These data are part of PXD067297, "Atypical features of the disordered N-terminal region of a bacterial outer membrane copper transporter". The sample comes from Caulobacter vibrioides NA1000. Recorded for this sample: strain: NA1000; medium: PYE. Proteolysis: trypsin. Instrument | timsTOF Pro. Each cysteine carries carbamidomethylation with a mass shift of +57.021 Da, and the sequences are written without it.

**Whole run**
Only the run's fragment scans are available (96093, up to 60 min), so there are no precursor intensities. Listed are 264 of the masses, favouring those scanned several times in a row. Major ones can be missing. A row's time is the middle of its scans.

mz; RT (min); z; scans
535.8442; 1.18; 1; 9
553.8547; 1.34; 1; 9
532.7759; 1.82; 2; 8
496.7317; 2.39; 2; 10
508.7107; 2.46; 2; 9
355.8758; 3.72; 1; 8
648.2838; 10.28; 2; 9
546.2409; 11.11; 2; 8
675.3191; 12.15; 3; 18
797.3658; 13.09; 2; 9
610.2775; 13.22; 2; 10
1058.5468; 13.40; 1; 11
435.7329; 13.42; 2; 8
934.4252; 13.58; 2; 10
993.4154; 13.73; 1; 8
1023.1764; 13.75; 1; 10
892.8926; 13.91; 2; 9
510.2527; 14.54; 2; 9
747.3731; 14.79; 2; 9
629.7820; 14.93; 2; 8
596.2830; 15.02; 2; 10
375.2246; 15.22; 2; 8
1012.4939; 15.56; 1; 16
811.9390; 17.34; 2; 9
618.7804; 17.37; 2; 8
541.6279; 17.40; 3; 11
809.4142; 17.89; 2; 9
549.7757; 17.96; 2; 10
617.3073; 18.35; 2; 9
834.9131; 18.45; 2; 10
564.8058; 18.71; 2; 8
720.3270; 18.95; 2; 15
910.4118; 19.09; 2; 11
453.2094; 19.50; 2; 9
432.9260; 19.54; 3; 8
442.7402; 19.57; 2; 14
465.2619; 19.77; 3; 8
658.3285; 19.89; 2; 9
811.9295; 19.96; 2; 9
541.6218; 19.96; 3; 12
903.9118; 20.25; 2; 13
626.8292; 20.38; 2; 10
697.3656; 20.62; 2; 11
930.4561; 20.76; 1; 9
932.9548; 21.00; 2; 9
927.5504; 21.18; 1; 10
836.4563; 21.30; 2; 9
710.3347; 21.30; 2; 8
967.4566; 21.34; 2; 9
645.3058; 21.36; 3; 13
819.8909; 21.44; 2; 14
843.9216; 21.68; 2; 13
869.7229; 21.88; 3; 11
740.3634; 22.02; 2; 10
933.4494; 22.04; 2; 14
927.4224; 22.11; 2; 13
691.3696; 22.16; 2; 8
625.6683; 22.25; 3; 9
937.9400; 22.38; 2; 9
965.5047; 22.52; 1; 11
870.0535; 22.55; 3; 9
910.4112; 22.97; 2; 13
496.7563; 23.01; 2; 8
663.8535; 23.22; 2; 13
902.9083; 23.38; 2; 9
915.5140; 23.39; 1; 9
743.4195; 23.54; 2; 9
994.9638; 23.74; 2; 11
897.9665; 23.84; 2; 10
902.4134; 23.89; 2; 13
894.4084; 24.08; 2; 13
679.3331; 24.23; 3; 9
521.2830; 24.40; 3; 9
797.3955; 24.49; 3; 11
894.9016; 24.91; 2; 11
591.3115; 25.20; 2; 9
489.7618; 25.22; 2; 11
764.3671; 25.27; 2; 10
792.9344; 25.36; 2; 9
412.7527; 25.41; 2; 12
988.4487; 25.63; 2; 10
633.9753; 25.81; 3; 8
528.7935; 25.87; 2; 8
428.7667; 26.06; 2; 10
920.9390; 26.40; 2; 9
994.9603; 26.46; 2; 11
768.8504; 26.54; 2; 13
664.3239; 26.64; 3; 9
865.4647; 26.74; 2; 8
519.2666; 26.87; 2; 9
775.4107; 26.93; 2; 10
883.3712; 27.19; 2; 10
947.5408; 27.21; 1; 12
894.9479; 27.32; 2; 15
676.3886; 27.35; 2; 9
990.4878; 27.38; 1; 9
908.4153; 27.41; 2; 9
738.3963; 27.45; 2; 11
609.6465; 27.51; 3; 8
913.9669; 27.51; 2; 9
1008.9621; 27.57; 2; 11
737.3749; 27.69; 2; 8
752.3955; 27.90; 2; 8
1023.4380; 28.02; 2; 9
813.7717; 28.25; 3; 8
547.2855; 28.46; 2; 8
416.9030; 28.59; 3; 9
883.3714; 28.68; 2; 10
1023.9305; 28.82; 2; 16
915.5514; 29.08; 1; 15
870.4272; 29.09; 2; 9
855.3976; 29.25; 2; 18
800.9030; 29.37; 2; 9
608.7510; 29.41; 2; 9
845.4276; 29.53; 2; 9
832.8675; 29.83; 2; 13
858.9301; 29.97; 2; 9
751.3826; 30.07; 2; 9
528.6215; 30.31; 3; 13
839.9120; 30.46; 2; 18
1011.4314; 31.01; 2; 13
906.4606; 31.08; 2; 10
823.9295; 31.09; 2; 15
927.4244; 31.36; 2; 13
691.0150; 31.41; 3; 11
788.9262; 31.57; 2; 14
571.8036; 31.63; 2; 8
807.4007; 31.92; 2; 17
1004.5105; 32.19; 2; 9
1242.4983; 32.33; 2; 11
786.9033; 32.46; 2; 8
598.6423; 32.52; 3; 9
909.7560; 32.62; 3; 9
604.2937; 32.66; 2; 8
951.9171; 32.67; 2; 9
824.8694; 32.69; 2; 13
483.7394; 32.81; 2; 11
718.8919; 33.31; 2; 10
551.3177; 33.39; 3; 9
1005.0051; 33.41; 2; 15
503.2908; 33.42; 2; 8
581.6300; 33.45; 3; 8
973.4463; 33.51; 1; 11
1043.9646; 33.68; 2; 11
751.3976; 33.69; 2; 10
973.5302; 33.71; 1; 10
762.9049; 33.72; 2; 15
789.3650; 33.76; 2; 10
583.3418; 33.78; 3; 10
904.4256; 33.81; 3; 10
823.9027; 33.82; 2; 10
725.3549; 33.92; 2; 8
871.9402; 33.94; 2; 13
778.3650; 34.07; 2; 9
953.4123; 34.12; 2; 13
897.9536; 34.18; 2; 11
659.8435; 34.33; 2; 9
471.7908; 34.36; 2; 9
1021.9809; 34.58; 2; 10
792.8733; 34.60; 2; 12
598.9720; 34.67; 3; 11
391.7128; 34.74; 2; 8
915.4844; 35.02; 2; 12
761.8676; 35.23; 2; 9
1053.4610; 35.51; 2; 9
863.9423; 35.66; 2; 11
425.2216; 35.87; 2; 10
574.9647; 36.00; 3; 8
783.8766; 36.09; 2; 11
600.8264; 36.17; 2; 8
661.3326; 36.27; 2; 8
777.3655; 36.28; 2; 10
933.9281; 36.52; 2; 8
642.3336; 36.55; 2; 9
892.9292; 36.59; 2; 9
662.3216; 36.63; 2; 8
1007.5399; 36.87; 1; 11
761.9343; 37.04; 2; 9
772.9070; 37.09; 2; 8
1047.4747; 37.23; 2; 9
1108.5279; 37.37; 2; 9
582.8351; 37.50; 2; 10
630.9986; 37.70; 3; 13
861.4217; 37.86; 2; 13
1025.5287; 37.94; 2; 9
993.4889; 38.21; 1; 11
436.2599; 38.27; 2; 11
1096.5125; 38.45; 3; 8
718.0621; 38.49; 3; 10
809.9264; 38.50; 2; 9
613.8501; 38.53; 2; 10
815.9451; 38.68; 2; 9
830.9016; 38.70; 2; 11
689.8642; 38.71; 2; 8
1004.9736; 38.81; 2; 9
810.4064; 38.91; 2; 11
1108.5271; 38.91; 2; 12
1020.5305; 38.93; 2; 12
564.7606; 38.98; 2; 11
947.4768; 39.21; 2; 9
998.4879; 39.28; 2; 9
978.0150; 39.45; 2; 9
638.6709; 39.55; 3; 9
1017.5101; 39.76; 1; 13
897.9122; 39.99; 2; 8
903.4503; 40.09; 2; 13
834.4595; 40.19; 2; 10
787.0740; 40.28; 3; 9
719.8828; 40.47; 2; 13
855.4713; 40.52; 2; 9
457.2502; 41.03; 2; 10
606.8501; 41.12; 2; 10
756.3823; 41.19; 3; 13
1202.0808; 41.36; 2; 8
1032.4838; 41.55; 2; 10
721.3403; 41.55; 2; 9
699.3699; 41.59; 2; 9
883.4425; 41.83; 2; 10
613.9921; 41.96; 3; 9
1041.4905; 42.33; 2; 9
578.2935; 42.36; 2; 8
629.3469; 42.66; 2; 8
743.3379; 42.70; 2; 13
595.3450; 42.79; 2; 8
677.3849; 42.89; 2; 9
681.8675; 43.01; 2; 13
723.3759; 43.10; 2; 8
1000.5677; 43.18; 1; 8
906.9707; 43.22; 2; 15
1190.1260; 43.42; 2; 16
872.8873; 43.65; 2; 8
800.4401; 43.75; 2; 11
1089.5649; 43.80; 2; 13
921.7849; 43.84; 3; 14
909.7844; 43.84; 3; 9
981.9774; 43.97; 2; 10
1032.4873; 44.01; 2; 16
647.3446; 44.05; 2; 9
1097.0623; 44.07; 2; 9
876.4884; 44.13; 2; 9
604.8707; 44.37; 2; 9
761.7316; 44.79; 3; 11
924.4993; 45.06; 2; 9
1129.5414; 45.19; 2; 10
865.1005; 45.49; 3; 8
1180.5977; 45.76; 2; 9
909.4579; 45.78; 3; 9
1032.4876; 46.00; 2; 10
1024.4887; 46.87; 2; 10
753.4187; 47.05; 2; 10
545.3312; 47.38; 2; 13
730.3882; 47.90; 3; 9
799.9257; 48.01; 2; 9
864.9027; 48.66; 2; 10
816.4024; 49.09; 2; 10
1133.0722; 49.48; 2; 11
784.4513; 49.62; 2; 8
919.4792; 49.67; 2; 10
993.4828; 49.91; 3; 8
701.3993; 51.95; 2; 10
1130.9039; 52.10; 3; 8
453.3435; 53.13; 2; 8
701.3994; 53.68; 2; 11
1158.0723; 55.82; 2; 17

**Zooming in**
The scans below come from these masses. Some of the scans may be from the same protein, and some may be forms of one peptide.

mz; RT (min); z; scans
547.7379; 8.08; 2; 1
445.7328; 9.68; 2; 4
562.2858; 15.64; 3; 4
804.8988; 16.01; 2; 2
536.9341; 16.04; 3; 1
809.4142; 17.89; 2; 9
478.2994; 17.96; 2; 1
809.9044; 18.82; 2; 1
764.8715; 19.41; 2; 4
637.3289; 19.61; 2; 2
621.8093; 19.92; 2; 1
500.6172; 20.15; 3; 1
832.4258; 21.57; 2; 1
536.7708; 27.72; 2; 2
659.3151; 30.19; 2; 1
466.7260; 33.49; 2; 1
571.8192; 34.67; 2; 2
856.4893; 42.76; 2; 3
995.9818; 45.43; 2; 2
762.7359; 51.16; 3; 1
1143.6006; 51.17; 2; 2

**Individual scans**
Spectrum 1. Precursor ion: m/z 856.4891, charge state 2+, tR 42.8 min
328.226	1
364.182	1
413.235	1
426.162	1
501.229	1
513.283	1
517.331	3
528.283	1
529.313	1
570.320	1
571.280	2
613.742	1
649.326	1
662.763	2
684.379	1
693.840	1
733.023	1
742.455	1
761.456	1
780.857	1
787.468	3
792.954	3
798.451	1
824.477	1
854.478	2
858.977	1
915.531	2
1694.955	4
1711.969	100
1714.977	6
Peptide: KQEGGALIGAAAGALLGSK, highly likely, 90%
Source protein: 17 kDa surface antigen (CCNA_00359, A0A0H3C5P3)
Assigned peaks: y5 517.331, b6 571.280, b7 684.379, y9 787.468, b9 854.478, y11 915.531, p 1711.969

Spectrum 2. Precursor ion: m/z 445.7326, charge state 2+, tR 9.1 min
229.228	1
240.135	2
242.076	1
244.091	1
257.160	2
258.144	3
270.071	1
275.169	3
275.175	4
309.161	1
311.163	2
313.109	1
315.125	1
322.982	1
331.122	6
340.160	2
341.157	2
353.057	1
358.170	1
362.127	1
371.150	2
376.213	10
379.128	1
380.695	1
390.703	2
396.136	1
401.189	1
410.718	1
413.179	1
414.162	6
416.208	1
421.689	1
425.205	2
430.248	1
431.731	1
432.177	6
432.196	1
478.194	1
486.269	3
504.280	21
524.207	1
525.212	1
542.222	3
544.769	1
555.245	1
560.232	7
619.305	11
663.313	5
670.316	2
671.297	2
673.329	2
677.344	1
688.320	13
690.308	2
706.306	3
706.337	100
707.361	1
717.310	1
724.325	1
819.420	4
Peptide: AISDGATQK, almost certain, 99%
Source protein: Glucose / sorbosone dehydrogenase (CCNA_01575, A0A0H3C7S1)
Assigned peaks: internal DGA 244.091, y2-H2O 257.160, y2-NH3 258.144, y2 275.169, internal SDGA 331.122, internal GATQ 358.170, y3 376.213, y5-H2O 486.269, y5 504.280, y6 619.305, y7-H2O 688.320, y7 706.337, y8 819.420

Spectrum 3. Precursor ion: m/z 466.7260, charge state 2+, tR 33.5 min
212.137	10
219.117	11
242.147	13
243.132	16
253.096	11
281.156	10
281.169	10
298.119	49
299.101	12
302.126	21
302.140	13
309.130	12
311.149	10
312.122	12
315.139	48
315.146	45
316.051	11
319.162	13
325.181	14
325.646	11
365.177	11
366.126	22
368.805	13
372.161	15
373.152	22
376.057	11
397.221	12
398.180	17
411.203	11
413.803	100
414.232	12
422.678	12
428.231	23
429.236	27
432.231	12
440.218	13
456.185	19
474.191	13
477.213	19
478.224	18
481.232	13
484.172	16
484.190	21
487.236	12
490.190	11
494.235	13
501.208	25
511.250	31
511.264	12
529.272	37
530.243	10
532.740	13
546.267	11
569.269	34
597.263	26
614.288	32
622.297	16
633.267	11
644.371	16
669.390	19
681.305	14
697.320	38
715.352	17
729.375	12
Peptide: GEWQLTQA, highly likely, 95%
Source protein: 17 kDa surface antigen (CCNA_00359, A0A0H3C5P3)
Assigned peaks: y3-NH3 302.140, y3 319.162, b3 373.152, y4-H2O 414.232, b4-NH3 484.190, b4 501.208, b5-NH3 597.263, b5 614.288, b6-H2O 697.320, b6 715.352

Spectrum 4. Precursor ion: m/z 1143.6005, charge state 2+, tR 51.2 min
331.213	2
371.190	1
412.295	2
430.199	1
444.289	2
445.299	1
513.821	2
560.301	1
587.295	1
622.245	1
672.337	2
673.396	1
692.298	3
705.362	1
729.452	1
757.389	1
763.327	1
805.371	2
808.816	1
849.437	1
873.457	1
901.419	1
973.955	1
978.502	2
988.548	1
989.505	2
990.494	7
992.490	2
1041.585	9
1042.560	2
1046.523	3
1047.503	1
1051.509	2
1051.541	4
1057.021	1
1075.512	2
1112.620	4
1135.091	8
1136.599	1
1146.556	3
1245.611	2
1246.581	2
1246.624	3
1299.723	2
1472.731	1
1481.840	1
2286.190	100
Peptide: LAAGETFDAIGQAPTGGWVLVGR, highly likely, 90%
Source protein: 17 kDa surface antigen (CCNA_00359, A0A0H3C5P3)
Assigned peaks: y3 331.213, y4 444.289, b7-H2O 672.337, y6 729.452, b8 805.371, y19-H2O++ 978.502, b10 989.505, y10 1041.585, b11 1046.523, y21++ 1051.541, y11 1112.620, p-NH3++ 1135.091, b13 1245.611, b13 isotope 1246.624, y15 1481.840, p 2286.190

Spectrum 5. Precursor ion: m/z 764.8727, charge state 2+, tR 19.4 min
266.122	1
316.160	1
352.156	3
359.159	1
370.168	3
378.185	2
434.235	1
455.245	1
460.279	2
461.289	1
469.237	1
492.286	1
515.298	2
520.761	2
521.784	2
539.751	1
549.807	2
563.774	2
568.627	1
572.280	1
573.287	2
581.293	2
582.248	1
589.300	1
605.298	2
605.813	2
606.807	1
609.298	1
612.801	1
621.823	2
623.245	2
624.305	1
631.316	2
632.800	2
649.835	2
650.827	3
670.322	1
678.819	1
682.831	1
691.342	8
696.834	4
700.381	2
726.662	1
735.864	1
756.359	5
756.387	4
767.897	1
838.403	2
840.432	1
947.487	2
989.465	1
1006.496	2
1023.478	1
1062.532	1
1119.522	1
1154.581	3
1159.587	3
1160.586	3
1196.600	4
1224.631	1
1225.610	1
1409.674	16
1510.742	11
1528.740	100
Peptide: APNSPDQKPAFAGQT, almost certain, 99%
Source protein: Glucose / sorbosone dehydrogenase (CCNA_01575, A0A0H3C7S1)
Assigned peaks: b4-H2O 352.156, y4-NH3 359.159, b4 370.168, internal PDQK 469.237, internal PAFAGQ 572.280, b6 582.248, b12++ 612.801, b13-NH3++ 632.800, y7 691.342, b14-NH3++ 696.834, p-NH3++ 756.359, b8 838.403, y9 947.487, b10-NH3 989.465, b10 1006.496, y10 1062.532, y11 1159.587, y11 isotope 1160.586, b14 1409.674, p 1528.740

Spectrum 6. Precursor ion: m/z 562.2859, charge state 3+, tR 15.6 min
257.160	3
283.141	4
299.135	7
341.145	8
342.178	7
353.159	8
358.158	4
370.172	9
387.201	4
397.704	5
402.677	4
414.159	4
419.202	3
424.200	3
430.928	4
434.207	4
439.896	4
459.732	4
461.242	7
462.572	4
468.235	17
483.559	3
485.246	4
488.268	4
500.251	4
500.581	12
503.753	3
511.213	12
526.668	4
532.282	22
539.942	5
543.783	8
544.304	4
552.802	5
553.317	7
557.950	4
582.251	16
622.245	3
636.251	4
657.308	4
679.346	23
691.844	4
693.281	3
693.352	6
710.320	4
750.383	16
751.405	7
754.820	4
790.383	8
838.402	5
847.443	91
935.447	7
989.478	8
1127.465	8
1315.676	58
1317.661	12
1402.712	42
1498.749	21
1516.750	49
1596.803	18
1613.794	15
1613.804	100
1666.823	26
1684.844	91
Relative to scan 5, this peptide measures about 156.11 Da heavier. The peaks in common include that scan's b4, b6 and b8. Moved by the same mass: scan 5's y7 to 847.443 (y8 here), y11 to 1315.676 (y12 here).
Peptide: APNSPDQKPAFAGQTR, almost certain, 99%
Source protein: Glucose / sorbosone dehydrogenase (CCNA_01575, A0A0H3C7S1)
Assigned peaks: internal QK 257.160, b3 283.141, internal PNS 299.135, internal PDQ 341.145, a4 342.178, b4 370.172, y3-NH3 387.201, internal NSPD 414.159, y4 461.242, b9++ 468.235, y9++ 488.268, b10++ 503.753, internal PNSPD 511.213, y5 532.282, y10-NH3++ 543.783, b6 582.251, y6 679.346, b7-NH3 693.281, y13-NH3++ 693.352, b7 710.320, y7 750.383, b8 838.402, y8 847.443, b9 935.447, b10-NH3 989.478, y12 1315.676, y13 1402.712, y14-H2O 1498.749, y14 1516.750, y15-NH3 1596.803, y15 1613.804, p 1684.844

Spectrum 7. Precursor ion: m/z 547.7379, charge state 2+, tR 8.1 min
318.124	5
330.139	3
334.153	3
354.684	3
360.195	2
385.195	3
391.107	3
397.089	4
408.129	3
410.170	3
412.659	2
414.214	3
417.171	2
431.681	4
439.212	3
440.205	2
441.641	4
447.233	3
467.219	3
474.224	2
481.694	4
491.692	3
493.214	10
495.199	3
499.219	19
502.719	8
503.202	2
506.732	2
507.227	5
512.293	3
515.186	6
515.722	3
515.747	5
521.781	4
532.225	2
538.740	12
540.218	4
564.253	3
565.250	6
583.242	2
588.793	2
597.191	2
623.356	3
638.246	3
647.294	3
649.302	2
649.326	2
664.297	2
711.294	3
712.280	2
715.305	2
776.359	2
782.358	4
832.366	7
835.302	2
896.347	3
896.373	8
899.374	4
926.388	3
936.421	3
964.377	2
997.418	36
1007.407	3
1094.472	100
Peptide: PTGQM[Oxidation]AASCR, almost certain, 98%
Source protein: 17 kDa surface antigen (CCNA_00359, A0A0H3C5P3)
Assigned peaks: y2-NH3 318.124, y4 493.214, y9++ 499.219, p-H2O++ 538.740, y5 564.253, y6-CH4SO 647.294, y6 711.294, y8 896.373, y9 997.418, p 1094.472

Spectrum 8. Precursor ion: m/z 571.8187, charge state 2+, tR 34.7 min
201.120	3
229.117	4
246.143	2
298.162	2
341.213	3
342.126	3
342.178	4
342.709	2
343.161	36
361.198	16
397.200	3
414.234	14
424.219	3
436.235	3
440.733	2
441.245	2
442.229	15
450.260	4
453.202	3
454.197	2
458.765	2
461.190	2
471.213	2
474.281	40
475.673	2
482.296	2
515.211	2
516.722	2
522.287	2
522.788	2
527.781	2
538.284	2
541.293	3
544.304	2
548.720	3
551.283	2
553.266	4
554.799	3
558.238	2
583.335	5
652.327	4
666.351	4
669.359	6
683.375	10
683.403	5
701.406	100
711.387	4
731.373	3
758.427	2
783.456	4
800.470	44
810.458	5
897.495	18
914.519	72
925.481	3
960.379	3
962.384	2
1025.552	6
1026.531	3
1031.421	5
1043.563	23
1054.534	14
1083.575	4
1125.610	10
Peptide: VENVQVIWR, almost certain, 99%
Source protein: Glucose / sorbosone dehydrogenase (CCNA_01575, A0A0H3C7S1)
Assigned peaks: a2 201.120, b2 229.117, internal NVQ 342.178, b3 343.161, y2 361.198, a4 414.234, b4-H2O 424.219, internal NVQV 441.245, b4 442.229, y3 474.281, y8++ 522.287, y8++ isotope 522.788, b5-NH3 553.266, b6-NH3 652.327, b6 669.359, y5 701.406, y6-NH3 783.456, y6 800.470, y7-NH3 897.495, y7 914.519, y8-H2O 1025.552, y8-NH3 1026.531, y8 1043.563

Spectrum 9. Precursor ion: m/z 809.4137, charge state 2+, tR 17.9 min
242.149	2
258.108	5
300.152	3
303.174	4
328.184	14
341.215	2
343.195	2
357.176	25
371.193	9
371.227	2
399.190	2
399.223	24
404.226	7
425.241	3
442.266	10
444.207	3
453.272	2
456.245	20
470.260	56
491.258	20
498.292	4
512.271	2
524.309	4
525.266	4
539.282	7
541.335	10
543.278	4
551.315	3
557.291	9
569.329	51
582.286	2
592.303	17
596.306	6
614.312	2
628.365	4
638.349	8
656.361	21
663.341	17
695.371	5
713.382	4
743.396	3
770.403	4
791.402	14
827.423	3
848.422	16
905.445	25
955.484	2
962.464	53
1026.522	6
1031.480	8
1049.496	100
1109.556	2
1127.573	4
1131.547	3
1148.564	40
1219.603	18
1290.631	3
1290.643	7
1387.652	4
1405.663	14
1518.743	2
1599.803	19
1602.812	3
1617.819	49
Peptide: VIDAAVSGGGQATSTQR, almost certain, 99%
Source protein: 17 kDa surface antigen (CCNA_00359, A0A0H3C5P3)
Assigned peaks: internal AAV 242.149, internal DAA 258.108, y2 303.174, b3 328.184, internal DAAV 357.176, internal IDAA 371.193, a4 371.227, b4 399.223, y3 404.226, a5 442.266, b5 470.260, y4 491.258, a6 541.335, b6-H2O 551.315, b6 569.329, y5 592.303, a7 628.365, b7-H2O 638.349, b7 656.361, y6 663.341, b8-H2O 695.371, b8 713.382, b9 770.403, y7 791.402, b10 827.423, y8 848.422, y9 905.445, b11 955.484, y10 962.464, b12 1026.522, y11-H2O 1031.480, y11 1049.496, b13-H2O 1109.556, b13 1127.573, y12-NH3 1131.547, y12 1148.564, y13 1219.603, y14 1290.643, y15-H2O 1387.652, y15 1405.663, y16 1518.743, p 1617.819

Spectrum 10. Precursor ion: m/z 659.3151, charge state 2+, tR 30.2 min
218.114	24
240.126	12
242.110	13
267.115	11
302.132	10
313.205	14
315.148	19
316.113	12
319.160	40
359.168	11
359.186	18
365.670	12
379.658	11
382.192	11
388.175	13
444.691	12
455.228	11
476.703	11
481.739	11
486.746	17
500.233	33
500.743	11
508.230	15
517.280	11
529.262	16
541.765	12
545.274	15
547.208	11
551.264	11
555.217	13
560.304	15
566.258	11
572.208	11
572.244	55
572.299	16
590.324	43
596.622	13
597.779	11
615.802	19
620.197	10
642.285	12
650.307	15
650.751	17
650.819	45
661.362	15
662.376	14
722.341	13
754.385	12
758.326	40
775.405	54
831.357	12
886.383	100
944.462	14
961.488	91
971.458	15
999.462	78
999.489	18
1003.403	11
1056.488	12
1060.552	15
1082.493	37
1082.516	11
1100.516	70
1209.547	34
Against scan 3, this peptide measures about 385.18 Da heavier. The peaks in common include that scan's y3. Shifted by that mass: that scan's b3 to 758.326 (b6 here), b4 to 886.383 (b7 here), b5 to 999.462 (b8 here), b6 to 1100.516 (b9 here).
Peptide: DNRGEWQLTQA, almost certain, 99%
Source protein: 17 kDa surface antigen (CCNA_00359, A0A0H3C5P3)
Assigned peaks: y2 218.114, y3-NH3 302.132, y3 319.160, b6++ 379.658, b8++ 500.233, b5-NH3 555.217, y5 560.304, b5 572.244, p-H2O++ 650.307, b6 758.326, b7 886.383, b8 999.462, b9-H2O 1082.493, b9 1100.516

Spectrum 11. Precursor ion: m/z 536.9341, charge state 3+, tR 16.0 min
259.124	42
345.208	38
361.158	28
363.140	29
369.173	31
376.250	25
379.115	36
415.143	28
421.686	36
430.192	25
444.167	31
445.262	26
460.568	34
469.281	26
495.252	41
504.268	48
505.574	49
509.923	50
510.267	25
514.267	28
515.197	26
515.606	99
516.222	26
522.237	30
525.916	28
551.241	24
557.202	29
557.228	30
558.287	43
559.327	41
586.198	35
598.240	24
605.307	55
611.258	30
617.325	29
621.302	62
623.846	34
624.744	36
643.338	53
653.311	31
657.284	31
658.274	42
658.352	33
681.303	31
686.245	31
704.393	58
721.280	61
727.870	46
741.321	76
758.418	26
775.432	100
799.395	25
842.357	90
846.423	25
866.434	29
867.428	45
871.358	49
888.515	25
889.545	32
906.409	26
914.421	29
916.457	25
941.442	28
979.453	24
Peptide: M[Oxidation]QSTDAALAEQATKK, highly likely, 90%
Source protein: 17 kDa surface antigen (CCNA_00359, A0A0H3C5P3)
Assigned peaks: b3 363.140, y3 376.250, p-CH4SO+++ 515.606, y12++ 623.846, b7-CH4SO 657.284, y13-H2O++ 658.352, y6 704.393, b7 721.280, y7-NH3 758.418, y7 775.432, y8 888.515

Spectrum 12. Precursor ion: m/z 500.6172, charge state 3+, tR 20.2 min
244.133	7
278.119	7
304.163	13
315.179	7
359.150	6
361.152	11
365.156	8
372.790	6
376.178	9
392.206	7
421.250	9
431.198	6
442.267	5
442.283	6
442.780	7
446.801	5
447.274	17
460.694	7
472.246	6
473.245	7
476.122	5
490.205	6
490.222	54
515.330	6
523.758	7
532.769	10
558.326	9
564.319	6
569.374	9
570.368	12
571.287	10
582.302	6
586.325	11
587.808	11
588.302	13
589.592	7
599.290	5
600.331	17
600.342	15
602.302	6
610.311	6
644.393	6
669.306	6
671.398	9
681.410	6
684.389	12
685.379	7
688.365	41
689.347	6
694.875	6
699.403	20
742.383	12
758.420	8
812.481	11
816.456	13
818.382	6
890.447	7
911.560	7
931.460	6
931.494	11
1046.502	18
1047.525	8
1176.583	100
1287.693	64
Peptide: LVLKDDKVVGEER, almost certain, 99%
Source protein: Glucose / sorbosone dehydrogenase (CCNA_01575, A0A0H3C7S1)
Assigned peaks: y2 304.163, y10+++ 392.206, internal DKVV 442.267, b8-H2O++ 447.274, y4 490.222, y9++ 523.758, b5 569.374, y5-H2O 571.287, y10++ 587.808, b6 684.389, y12-NH3++ 685.379, y6 688.365, b7 812.481, y7 816.456, b8 911.560, y8 931.494, y9 1046.502, y11 1287.693

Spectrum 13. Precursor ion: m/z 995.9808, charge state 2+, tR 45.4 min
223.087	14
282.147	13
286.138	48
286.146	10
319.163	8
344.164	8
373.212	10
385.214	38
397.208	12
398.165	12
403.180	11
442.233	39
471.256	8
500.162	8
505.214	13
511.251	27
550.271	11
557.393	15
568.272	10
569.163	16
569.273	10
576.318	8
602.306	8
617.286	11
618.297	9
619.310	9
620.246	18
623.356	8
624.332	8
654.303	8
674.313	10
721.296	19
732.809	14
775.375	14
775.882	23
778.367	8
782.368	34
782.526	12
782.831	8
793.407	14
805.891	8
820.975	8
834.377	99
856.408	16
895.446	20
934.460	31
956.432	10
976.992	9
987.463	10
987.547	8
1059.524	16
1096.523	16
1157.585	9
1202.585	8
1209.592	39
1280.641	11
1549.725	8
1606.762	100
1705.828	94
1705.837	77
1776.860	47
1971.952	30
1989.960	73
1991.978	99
Peptide: DVAVGPDGAIYVLTDEGDGK, almost certain, 99%
Source protein: Glucose / sorbosone dehydrogenase (CCNA_01575, A0A0H3C7S1)
Assigned peaks: b3 286.138, y3 319.163, b4 385.214, b5 442.233, y6 620.246, b7 654.303, y7 721.296, y15++ 775.375, y15++ isotope 775.882, b9 782.368, y8 834.377, b10 895.446, p-NH3++ 987.463, y10 1096.523, b12 1157.585, y11 1209.592, y12 1280.641, y15 1549.725, y16 1606.762, y17 1705.828, y18 1776.860

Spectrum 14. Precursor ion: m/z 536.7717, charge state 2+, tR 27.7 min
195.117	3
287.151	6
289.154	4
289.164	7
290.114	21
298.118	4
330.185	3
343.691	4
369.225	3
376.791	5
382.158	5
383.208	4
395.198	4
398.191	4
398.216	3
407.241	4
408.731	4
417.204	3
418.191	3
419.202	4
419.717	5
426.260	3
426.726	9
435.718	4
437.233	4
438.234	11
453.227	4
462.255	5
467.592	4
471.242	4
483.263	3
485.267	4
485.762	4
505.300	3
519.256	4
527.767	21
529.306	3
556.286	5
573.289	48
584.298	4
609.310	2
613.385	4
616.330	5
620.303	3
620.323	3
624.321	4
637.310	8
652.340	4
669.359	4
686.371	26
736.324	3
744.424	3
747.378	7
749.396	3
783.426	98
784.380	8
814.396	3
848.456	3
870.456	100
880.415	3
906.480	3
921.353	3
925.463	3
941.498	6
Peptide: MASPLHFGGR, almost certain, 99%
Source protein: Glucose / sorbosone dehydrogenase (CCNA_01575, A0A0H3C7S1)
Assigned peaks: y5++ 287.151, y3 289.164, b3 290.114, y6++ 343.691, internal LHF 398.216, y4-NH3 419.202, y8-H2O++ 426.726, y9-H2O++ 462.255, y9++ 471.242, p-H2O++ 527.767, y5 573.289, internal PLHFGG 609.310, b6 637.310, y6-NH3 669.359, y6 686.371, y7 783.426, b7 784.380, y8 870.456, b9-H2O 880.415, y9 941.498

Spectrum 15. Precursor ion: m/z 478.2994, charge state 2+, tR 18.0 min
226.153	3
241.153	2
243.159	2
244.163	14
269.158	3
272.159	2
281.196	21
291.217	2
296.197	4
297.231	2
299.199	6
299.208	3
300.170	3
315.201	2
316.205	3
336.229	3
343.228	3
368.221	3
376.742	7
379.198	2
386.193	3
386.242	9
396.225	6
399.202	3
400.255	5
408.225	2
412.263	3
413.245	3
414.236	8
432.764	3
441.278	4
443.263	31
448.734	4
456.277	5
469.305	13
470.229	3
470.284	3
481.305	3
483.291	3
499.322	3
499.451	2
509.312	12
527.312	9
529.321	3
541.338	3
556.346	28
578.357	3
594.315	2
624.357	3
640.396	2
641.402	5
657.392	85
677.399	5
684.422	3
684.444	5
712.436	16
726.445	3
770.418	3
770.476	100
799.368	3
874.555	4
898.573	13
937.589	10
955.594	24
Peptide: GKLTLGAAPK, almost certain, 99%
Source protein: Glucose / sorbosone dehydrogenase (CCNA_01575, A0A0H3C7S1)
Assigned peaks: y2-H2O 226.153, y2 244.163, internal TLG 272.159, b3-H2O 281.196, b3 299.208, y3 315.201, y4 386.242, b4 400.255, y9-NH3++ 441.278, y5 443.263, y6 556.346, b7 641.402, y7 657.392, a8 684.444, b8 712.436, y8 770.476, y9 898.573, p 955.594

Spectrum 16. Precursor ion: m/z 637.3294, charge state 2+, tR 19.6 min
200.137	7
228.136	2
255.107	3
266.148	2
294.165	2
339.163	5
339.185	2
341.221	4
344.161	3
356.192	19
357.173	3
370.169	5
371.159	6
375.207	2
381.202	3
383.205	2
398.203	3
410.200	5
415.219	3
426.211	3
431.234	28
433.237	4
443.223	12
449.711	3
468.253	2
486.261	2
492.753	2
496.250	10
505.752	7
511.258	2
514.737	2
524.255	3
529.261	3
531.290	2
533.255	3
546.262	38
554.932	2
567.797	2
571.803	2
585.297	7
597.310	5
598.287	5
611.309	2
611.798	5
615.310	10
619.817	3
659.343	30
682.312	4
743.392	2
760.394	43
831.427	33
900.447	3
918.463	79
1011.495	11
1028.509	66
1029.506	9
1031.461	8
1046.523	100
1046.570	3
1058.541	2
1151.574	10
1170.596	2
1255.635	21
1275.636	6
Peptide: NIQSATLDAQGR, almost certain, 99%
Source protein: Glucose / sorbosone dehydrogenase (CCNA_01575, A0A0H3C7S1)
Assigned peaks: a2 200.137, b2 228.136, b3-NH3 339.163, b3 356.192, y4 431.234, b4 443.223, b5-H2O 496.250, y5 546.262, b6-NH3 598.287, b6 615.310, y6 659.343, y7 760.394, y8 831.427, y9-H2O 900.447, y9 918.463, y10-H2O 1028.509, y10-NH3 1029.506, y10 1046.523

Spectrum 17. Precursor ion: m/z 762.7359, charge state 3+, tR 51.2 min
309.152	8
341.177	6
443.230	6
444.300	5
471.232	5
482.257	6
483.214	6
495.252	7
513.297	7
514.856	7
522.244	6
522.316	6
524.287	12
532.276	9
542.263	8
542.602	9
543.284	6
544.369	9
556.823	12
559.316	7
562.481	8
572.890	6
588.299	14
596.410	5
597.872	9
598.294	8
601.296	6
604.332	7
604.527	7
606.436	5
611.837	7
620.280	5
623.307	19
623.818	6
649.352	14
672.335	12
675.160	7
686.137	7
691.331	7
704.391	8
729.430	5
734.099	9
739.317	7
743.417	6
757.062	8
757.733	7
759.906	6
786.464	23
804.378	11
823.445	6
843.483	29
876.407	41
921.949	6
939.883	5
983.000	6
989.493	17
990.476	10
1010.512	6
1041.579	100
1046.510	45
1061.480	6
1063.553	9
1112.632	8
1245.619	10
The same neutral mass as scan 4, in a different charge state and at about the same time. Recurring here: that scan's b10, b11, b13, y4, y10 and y11.
Peptide: LAAGETFDAIGQAPTGGWVLVGR, highly likely, 90%
Source protein: 17 kDa surface antigen (CCNA_00359, A0A0H3C5P3)
Assigned peaks: y4 444.300, b6 543.284, y11++ 556.823, internal PTGGWV 598.294, y12-H2O++ 611.837, y13++ 649.352, b7-H2O 672.335, y6 729.430, p-NH3+++ 757.062, y7 786.464, y8 843.483, b9 876.407, b10 989.493, y10 1041.579, b11 1046.510, y11 1112.632, b13 1245.619

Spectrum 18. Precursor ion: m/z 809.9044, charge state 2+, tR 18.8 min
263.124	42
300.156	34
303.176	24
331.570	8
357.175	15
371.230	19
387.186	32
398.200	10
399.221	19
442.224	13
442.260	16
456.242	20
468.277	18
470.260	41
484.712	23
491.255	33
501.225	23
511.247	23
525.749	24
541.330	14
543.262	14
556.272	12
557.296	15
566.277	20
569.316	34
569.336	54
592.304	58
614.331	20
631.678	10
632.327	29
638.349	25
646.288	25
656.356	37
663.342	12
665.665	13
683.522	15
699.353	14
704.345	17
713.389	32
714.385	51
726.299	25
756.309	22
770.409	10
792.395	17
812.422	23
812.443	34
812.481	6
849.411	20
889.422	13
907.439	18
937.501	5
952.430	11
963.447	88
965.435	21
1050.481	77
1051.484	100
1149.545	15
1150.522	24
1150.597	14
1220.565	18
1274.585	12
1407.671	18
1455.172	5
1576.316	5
Relative to scan 9, this peptide measures about 0.98 Da heavier. Shared peaks include scan 9's b6, b7, b8, b9, y2, y4, y5 and y6. Moved by the same mass: scan 9's y7 to 792.395, y8 to 849.411, y10 to 963.447, y11 to 1050.481, y12 to 1149.545.
Peptide: VIDAAVSGGGQ[Deamidated]ATSTQR, almost certain, 98%
Source protein: 17 kDa surface antigen (CCNA_00359, A0A0H3C5P3)
Assigned peaks: internal IDA 300.156, y2 303.176, internal DAAV 357.175, a4 371.230, b4 399.221, b5 470.260, y4 491.255, y11++ 525.749, a6 541.330, y12-H2O++ 566.277, b6 569.336, y5 592.304, b7-H2O 638.349, b7 656.356, y6 663.342, b8 713.389, b9 770.409, y7 792.395, y8 849.411, y10 963.447, y11 1050.481, y11 isotope 1051.484, y12 1149.545, y13 1220.565, y14-NH3 1274.585

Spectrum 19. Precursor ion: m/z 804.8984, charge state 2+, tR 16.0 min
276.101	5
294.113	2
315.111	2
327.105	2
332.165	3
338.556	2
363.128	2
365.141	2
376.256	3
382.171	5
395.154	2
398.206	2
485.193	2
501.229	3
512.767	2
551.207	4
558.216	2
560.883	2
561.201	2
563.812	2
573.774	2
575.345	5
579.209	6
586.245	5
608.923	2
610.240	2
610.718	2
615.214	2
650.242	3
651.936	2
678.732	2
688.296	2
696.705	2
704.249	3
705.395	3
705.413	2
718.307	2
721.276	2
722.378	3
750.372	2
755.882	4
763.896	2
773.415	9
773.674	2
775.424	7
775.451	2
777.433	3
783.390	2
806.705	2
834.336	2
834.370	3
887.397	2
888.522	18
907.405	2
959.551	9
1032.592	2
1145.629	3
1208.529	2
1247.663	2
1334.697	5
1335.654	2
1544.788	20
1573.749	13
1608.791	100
Same neutral mass as scan 11, at another charge and at about the same time. Shared peaks include scan 11's b7, y3, y7 and y8.
Peptide: M[Oxidation]QSTDAALAEQATKK, almost certain, 99%
Source protein: 17 kDa surface antigen (CCNA_00359, A0A0H3C5P3)
Assigned peaks: b2 276.101, b3 363.128, y3 376.256, b5-H2O 561.201, y5 575.345, b5 579.209, b6-CH4SO 586.245, b6 650.242, b7-NH3 704.249, b7 721.276, y14-H2O++ 722.378, y7 775.424, b8 834.370, b9-H2O 887.397, y8 888.522, y9 959.551, y11 1145.629, p 1608.791

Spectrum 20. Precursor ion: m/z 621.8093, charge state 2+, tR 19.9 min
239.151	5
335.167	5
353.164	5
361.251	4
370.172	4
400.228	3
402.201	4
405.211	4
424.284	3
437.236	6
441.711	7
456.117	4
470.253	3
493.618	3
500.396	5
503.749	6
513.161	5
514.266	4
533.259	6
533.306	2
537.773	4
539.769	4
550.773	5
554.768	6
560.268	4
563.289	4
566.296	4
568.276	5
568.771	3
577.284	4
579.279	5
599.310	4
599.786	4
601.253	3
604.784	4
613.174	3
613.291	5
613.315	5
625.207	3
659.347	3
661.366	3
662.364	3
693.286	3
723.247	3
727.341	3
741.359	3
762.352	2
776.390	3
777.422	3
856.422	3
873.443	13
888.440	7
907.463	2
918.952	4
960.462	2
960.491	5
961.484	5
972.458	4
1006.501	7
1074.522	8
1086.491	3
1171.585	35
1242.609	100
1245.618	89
Compared with scan 5, this peptide measures about 286.13 Da lighter. Shared peaks include scan 5's b4 and b10. Shifted by that mass: that scan's y7 to 405.211 (y4 here), y9 to 661.366 (y6 here), y10 to 776.390 (y7 here), y11 to 873.443 (y8 here).
Peptide: APNSPDQKPAFA, almost certain, 99%
Source protein: Glucose / sorbosone dehydrogenase (CCNA_01575, A0A0H3C7S1)
Assigned peaks: b4 370.172, y4 405.211, b10++ 503.749, y5 533.306, y10++ 537.773, internal PDQKP 566.296, b11-H2O++ 568.276, b11-NH3++ 568.771, b11++ 577.284, p-NH3++ 613.291, y6 661.366, b7-NH3 693.286, y7 776.390, y8-NH3 856.422, y8 873.443, y9 960.491, b10 1006.501, y10 1074.522, y11 1171.585, p 1242.609

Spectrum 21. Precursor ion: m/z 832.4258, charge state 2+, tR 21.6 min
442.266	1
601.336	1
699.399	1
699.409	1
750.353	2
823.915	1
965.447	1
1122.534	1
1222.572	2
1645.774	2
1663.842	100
Peptide: KALETGVSQTWSNSR, about even, 60%
Source protein: 17 kDa surface antigen (CCNA_00359, A0A0H3C5P3), if the peptide is right
Assigned peaks: b4 442.266, b7 699.399, y6 750.353, p-NH3++ 823.915, y8 965.447, y11 1222.572, p 1663.842

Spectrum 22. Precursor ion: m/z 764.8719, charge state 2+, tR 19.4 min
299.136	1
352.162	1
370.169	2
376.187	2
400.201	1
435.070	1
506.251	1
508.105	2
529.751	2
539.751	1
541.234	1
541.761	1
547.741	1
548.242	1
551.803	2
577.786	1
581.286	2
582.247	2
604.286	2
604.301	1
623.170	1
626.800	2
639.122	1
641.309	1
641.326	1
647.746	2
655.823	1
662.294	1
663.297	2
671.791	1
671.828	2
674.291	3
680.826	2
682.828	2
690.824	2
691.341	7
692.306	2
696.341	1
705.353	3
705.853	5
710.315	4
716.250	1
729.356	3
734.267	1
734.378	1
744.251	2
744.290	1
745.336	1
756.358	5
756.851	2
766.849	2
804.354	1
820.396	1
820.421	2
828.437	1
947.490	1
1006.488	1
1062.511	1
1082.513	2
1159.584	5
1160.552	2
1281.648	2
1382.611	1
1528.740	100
The same precursor as scan 5 and at about the same time. Shared peaks include that scan's b4, b6, b10, y7, y9, y10 and y11.
Peptide: APNSPDQKPAFAGQT, almost certain, 99%
Source protein: Glucose / sorbosone dehydrogenase (CCNA_01575, A0A0H3C7S1)
Assigned peaks: internal PNS 299.136, b4-H2O 352.162, b4 370.169, y4 376.187, b6 582.247, b12-NH3++ 604.286, b13++ 641.309, y13-H2O++ 671.828, y13++ 680.826, y7 691.341, b7-H2O 692.306, b14-H2O++ 696.341, b14++ 705.353, b7 710.315, y14++ 729.356, p-NH3++ 756.358, b8-H2O 820.396, y9 947.490, b10 1006.488, y10 1062.511, y11 1159.584, b13 1281.648, p 1528.740

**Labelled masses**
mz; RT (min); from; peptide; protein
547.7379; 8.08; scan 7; PTGQM[Oxidation]AASCR; 17 kDa surface antigen (A0A0H3C5P3)
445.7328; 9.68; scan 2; AISDGATQK; Glucose / sorbosone dehydrogenase (A0A0H3C7S1)
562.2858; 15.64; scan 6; APNSPDQKPAFAGQTR; Glucose / sorbosone dehydrogenase (A0A0H3C7S1)
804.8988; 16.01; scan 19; M[Oxidation]QSTDAALAEQATKK; 17 kDa surface antigen (A0A0H3C5P3)
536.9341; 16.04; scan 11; M[Oxidation]QSTDAALAEQATKK; 17 kDa surface antigen (A0A0H3C5P3)
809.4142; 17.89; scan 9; VIDAAVSGGGQATSTQR; 17 kDa surface antigen (A0A0H3C5P3)
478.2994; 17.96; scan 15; GKLTLGAAPK; Glucose / sorbosone dehydrogenase (A0A0H3C7S1)
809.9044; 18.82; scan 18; VIDAAVSGGGQ[Deamidated]ATSTQR; 17 kDa surface antigen (A0A0H3C5P3)
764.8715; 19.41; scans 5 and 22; APNSPDQKPAFAGQT; Glucose / sorbosone dehydrogenase (A0A0H3C7S1)
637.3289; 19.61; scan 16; NIQSATLDAQGR; Glucose / sorbosone dehydrogenase (A0A0H3C7S1)
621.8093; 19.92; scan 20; APNSPDQKPAFA; Glucose / sorbosone dehydrogenase (A0A0H3C7S1)
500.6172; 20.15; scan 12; LVLKDDKVVGEER; Glucose / sorbosone dehydrogenase (A0A0H3C7S1)
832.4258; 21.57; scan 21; KALETGVSQTWSNSR (uncertain); 17 kDa surface antigen (A0A0H3C5P3), if the peptide is right
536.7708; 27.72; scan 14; MASPLHFGGR; Glucose / sorbosone dehydrogenase (A0A0H3C7S1)
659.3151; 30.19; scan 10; DNRGEWQLTQA; 17 kDa surface antigen (A0A0H3C5P3)
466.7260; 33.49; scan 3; GEWQLTQA; 17 kDa surface antigen (A0A0H3C5P3)
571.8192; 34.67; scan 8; VENVQVIWR; Glucose / sorbosone dehydrogenase (A0A0H3C7S1)
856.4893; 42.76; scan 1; KQEGGALIGAAAGALLGSK; 17 kDa surface antigen (A0A0H3C5P3)
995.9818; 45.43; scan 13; DVAVGPDGAIYVLTDEGDGK; Glucose / sorbosone dehydrogenase (A0A0H3C7S1)
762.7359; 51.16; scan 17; LAAGETFDAIGQAPTGGWVLVGR; 17 kDa surface antigen (A0A0H3C5P3)
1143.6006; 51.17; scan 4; LAAGETFDAIGQAPTGGWVLVGR; 17 kDa surface antigen (A0A0H3C5P3)

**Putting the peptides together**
- Scans 1, 3, 4, 7, 9, 10, 11, 17, 18 and 19: 7 peptides of 17 kDa surface antigen (CCNA_00359, A0A0H3C5P3). These scans cover residues 48-66, 94-108, 186-208, 223-249 and 255-265 of its 265 residues. Scan 21 may belong here too.
- Scans 2, 5, 6, 8, 12, 13, 14, 15, 16, 20 and 22: 10 peptides of Glucose / sorbosone dehydrogenase (CCNA_01575, A0A0H3C7S1). These scans cover residues 37-52, 155-173, 178-187, 254-265, 303-311, 358-370 and 381-400 of its 408 residues.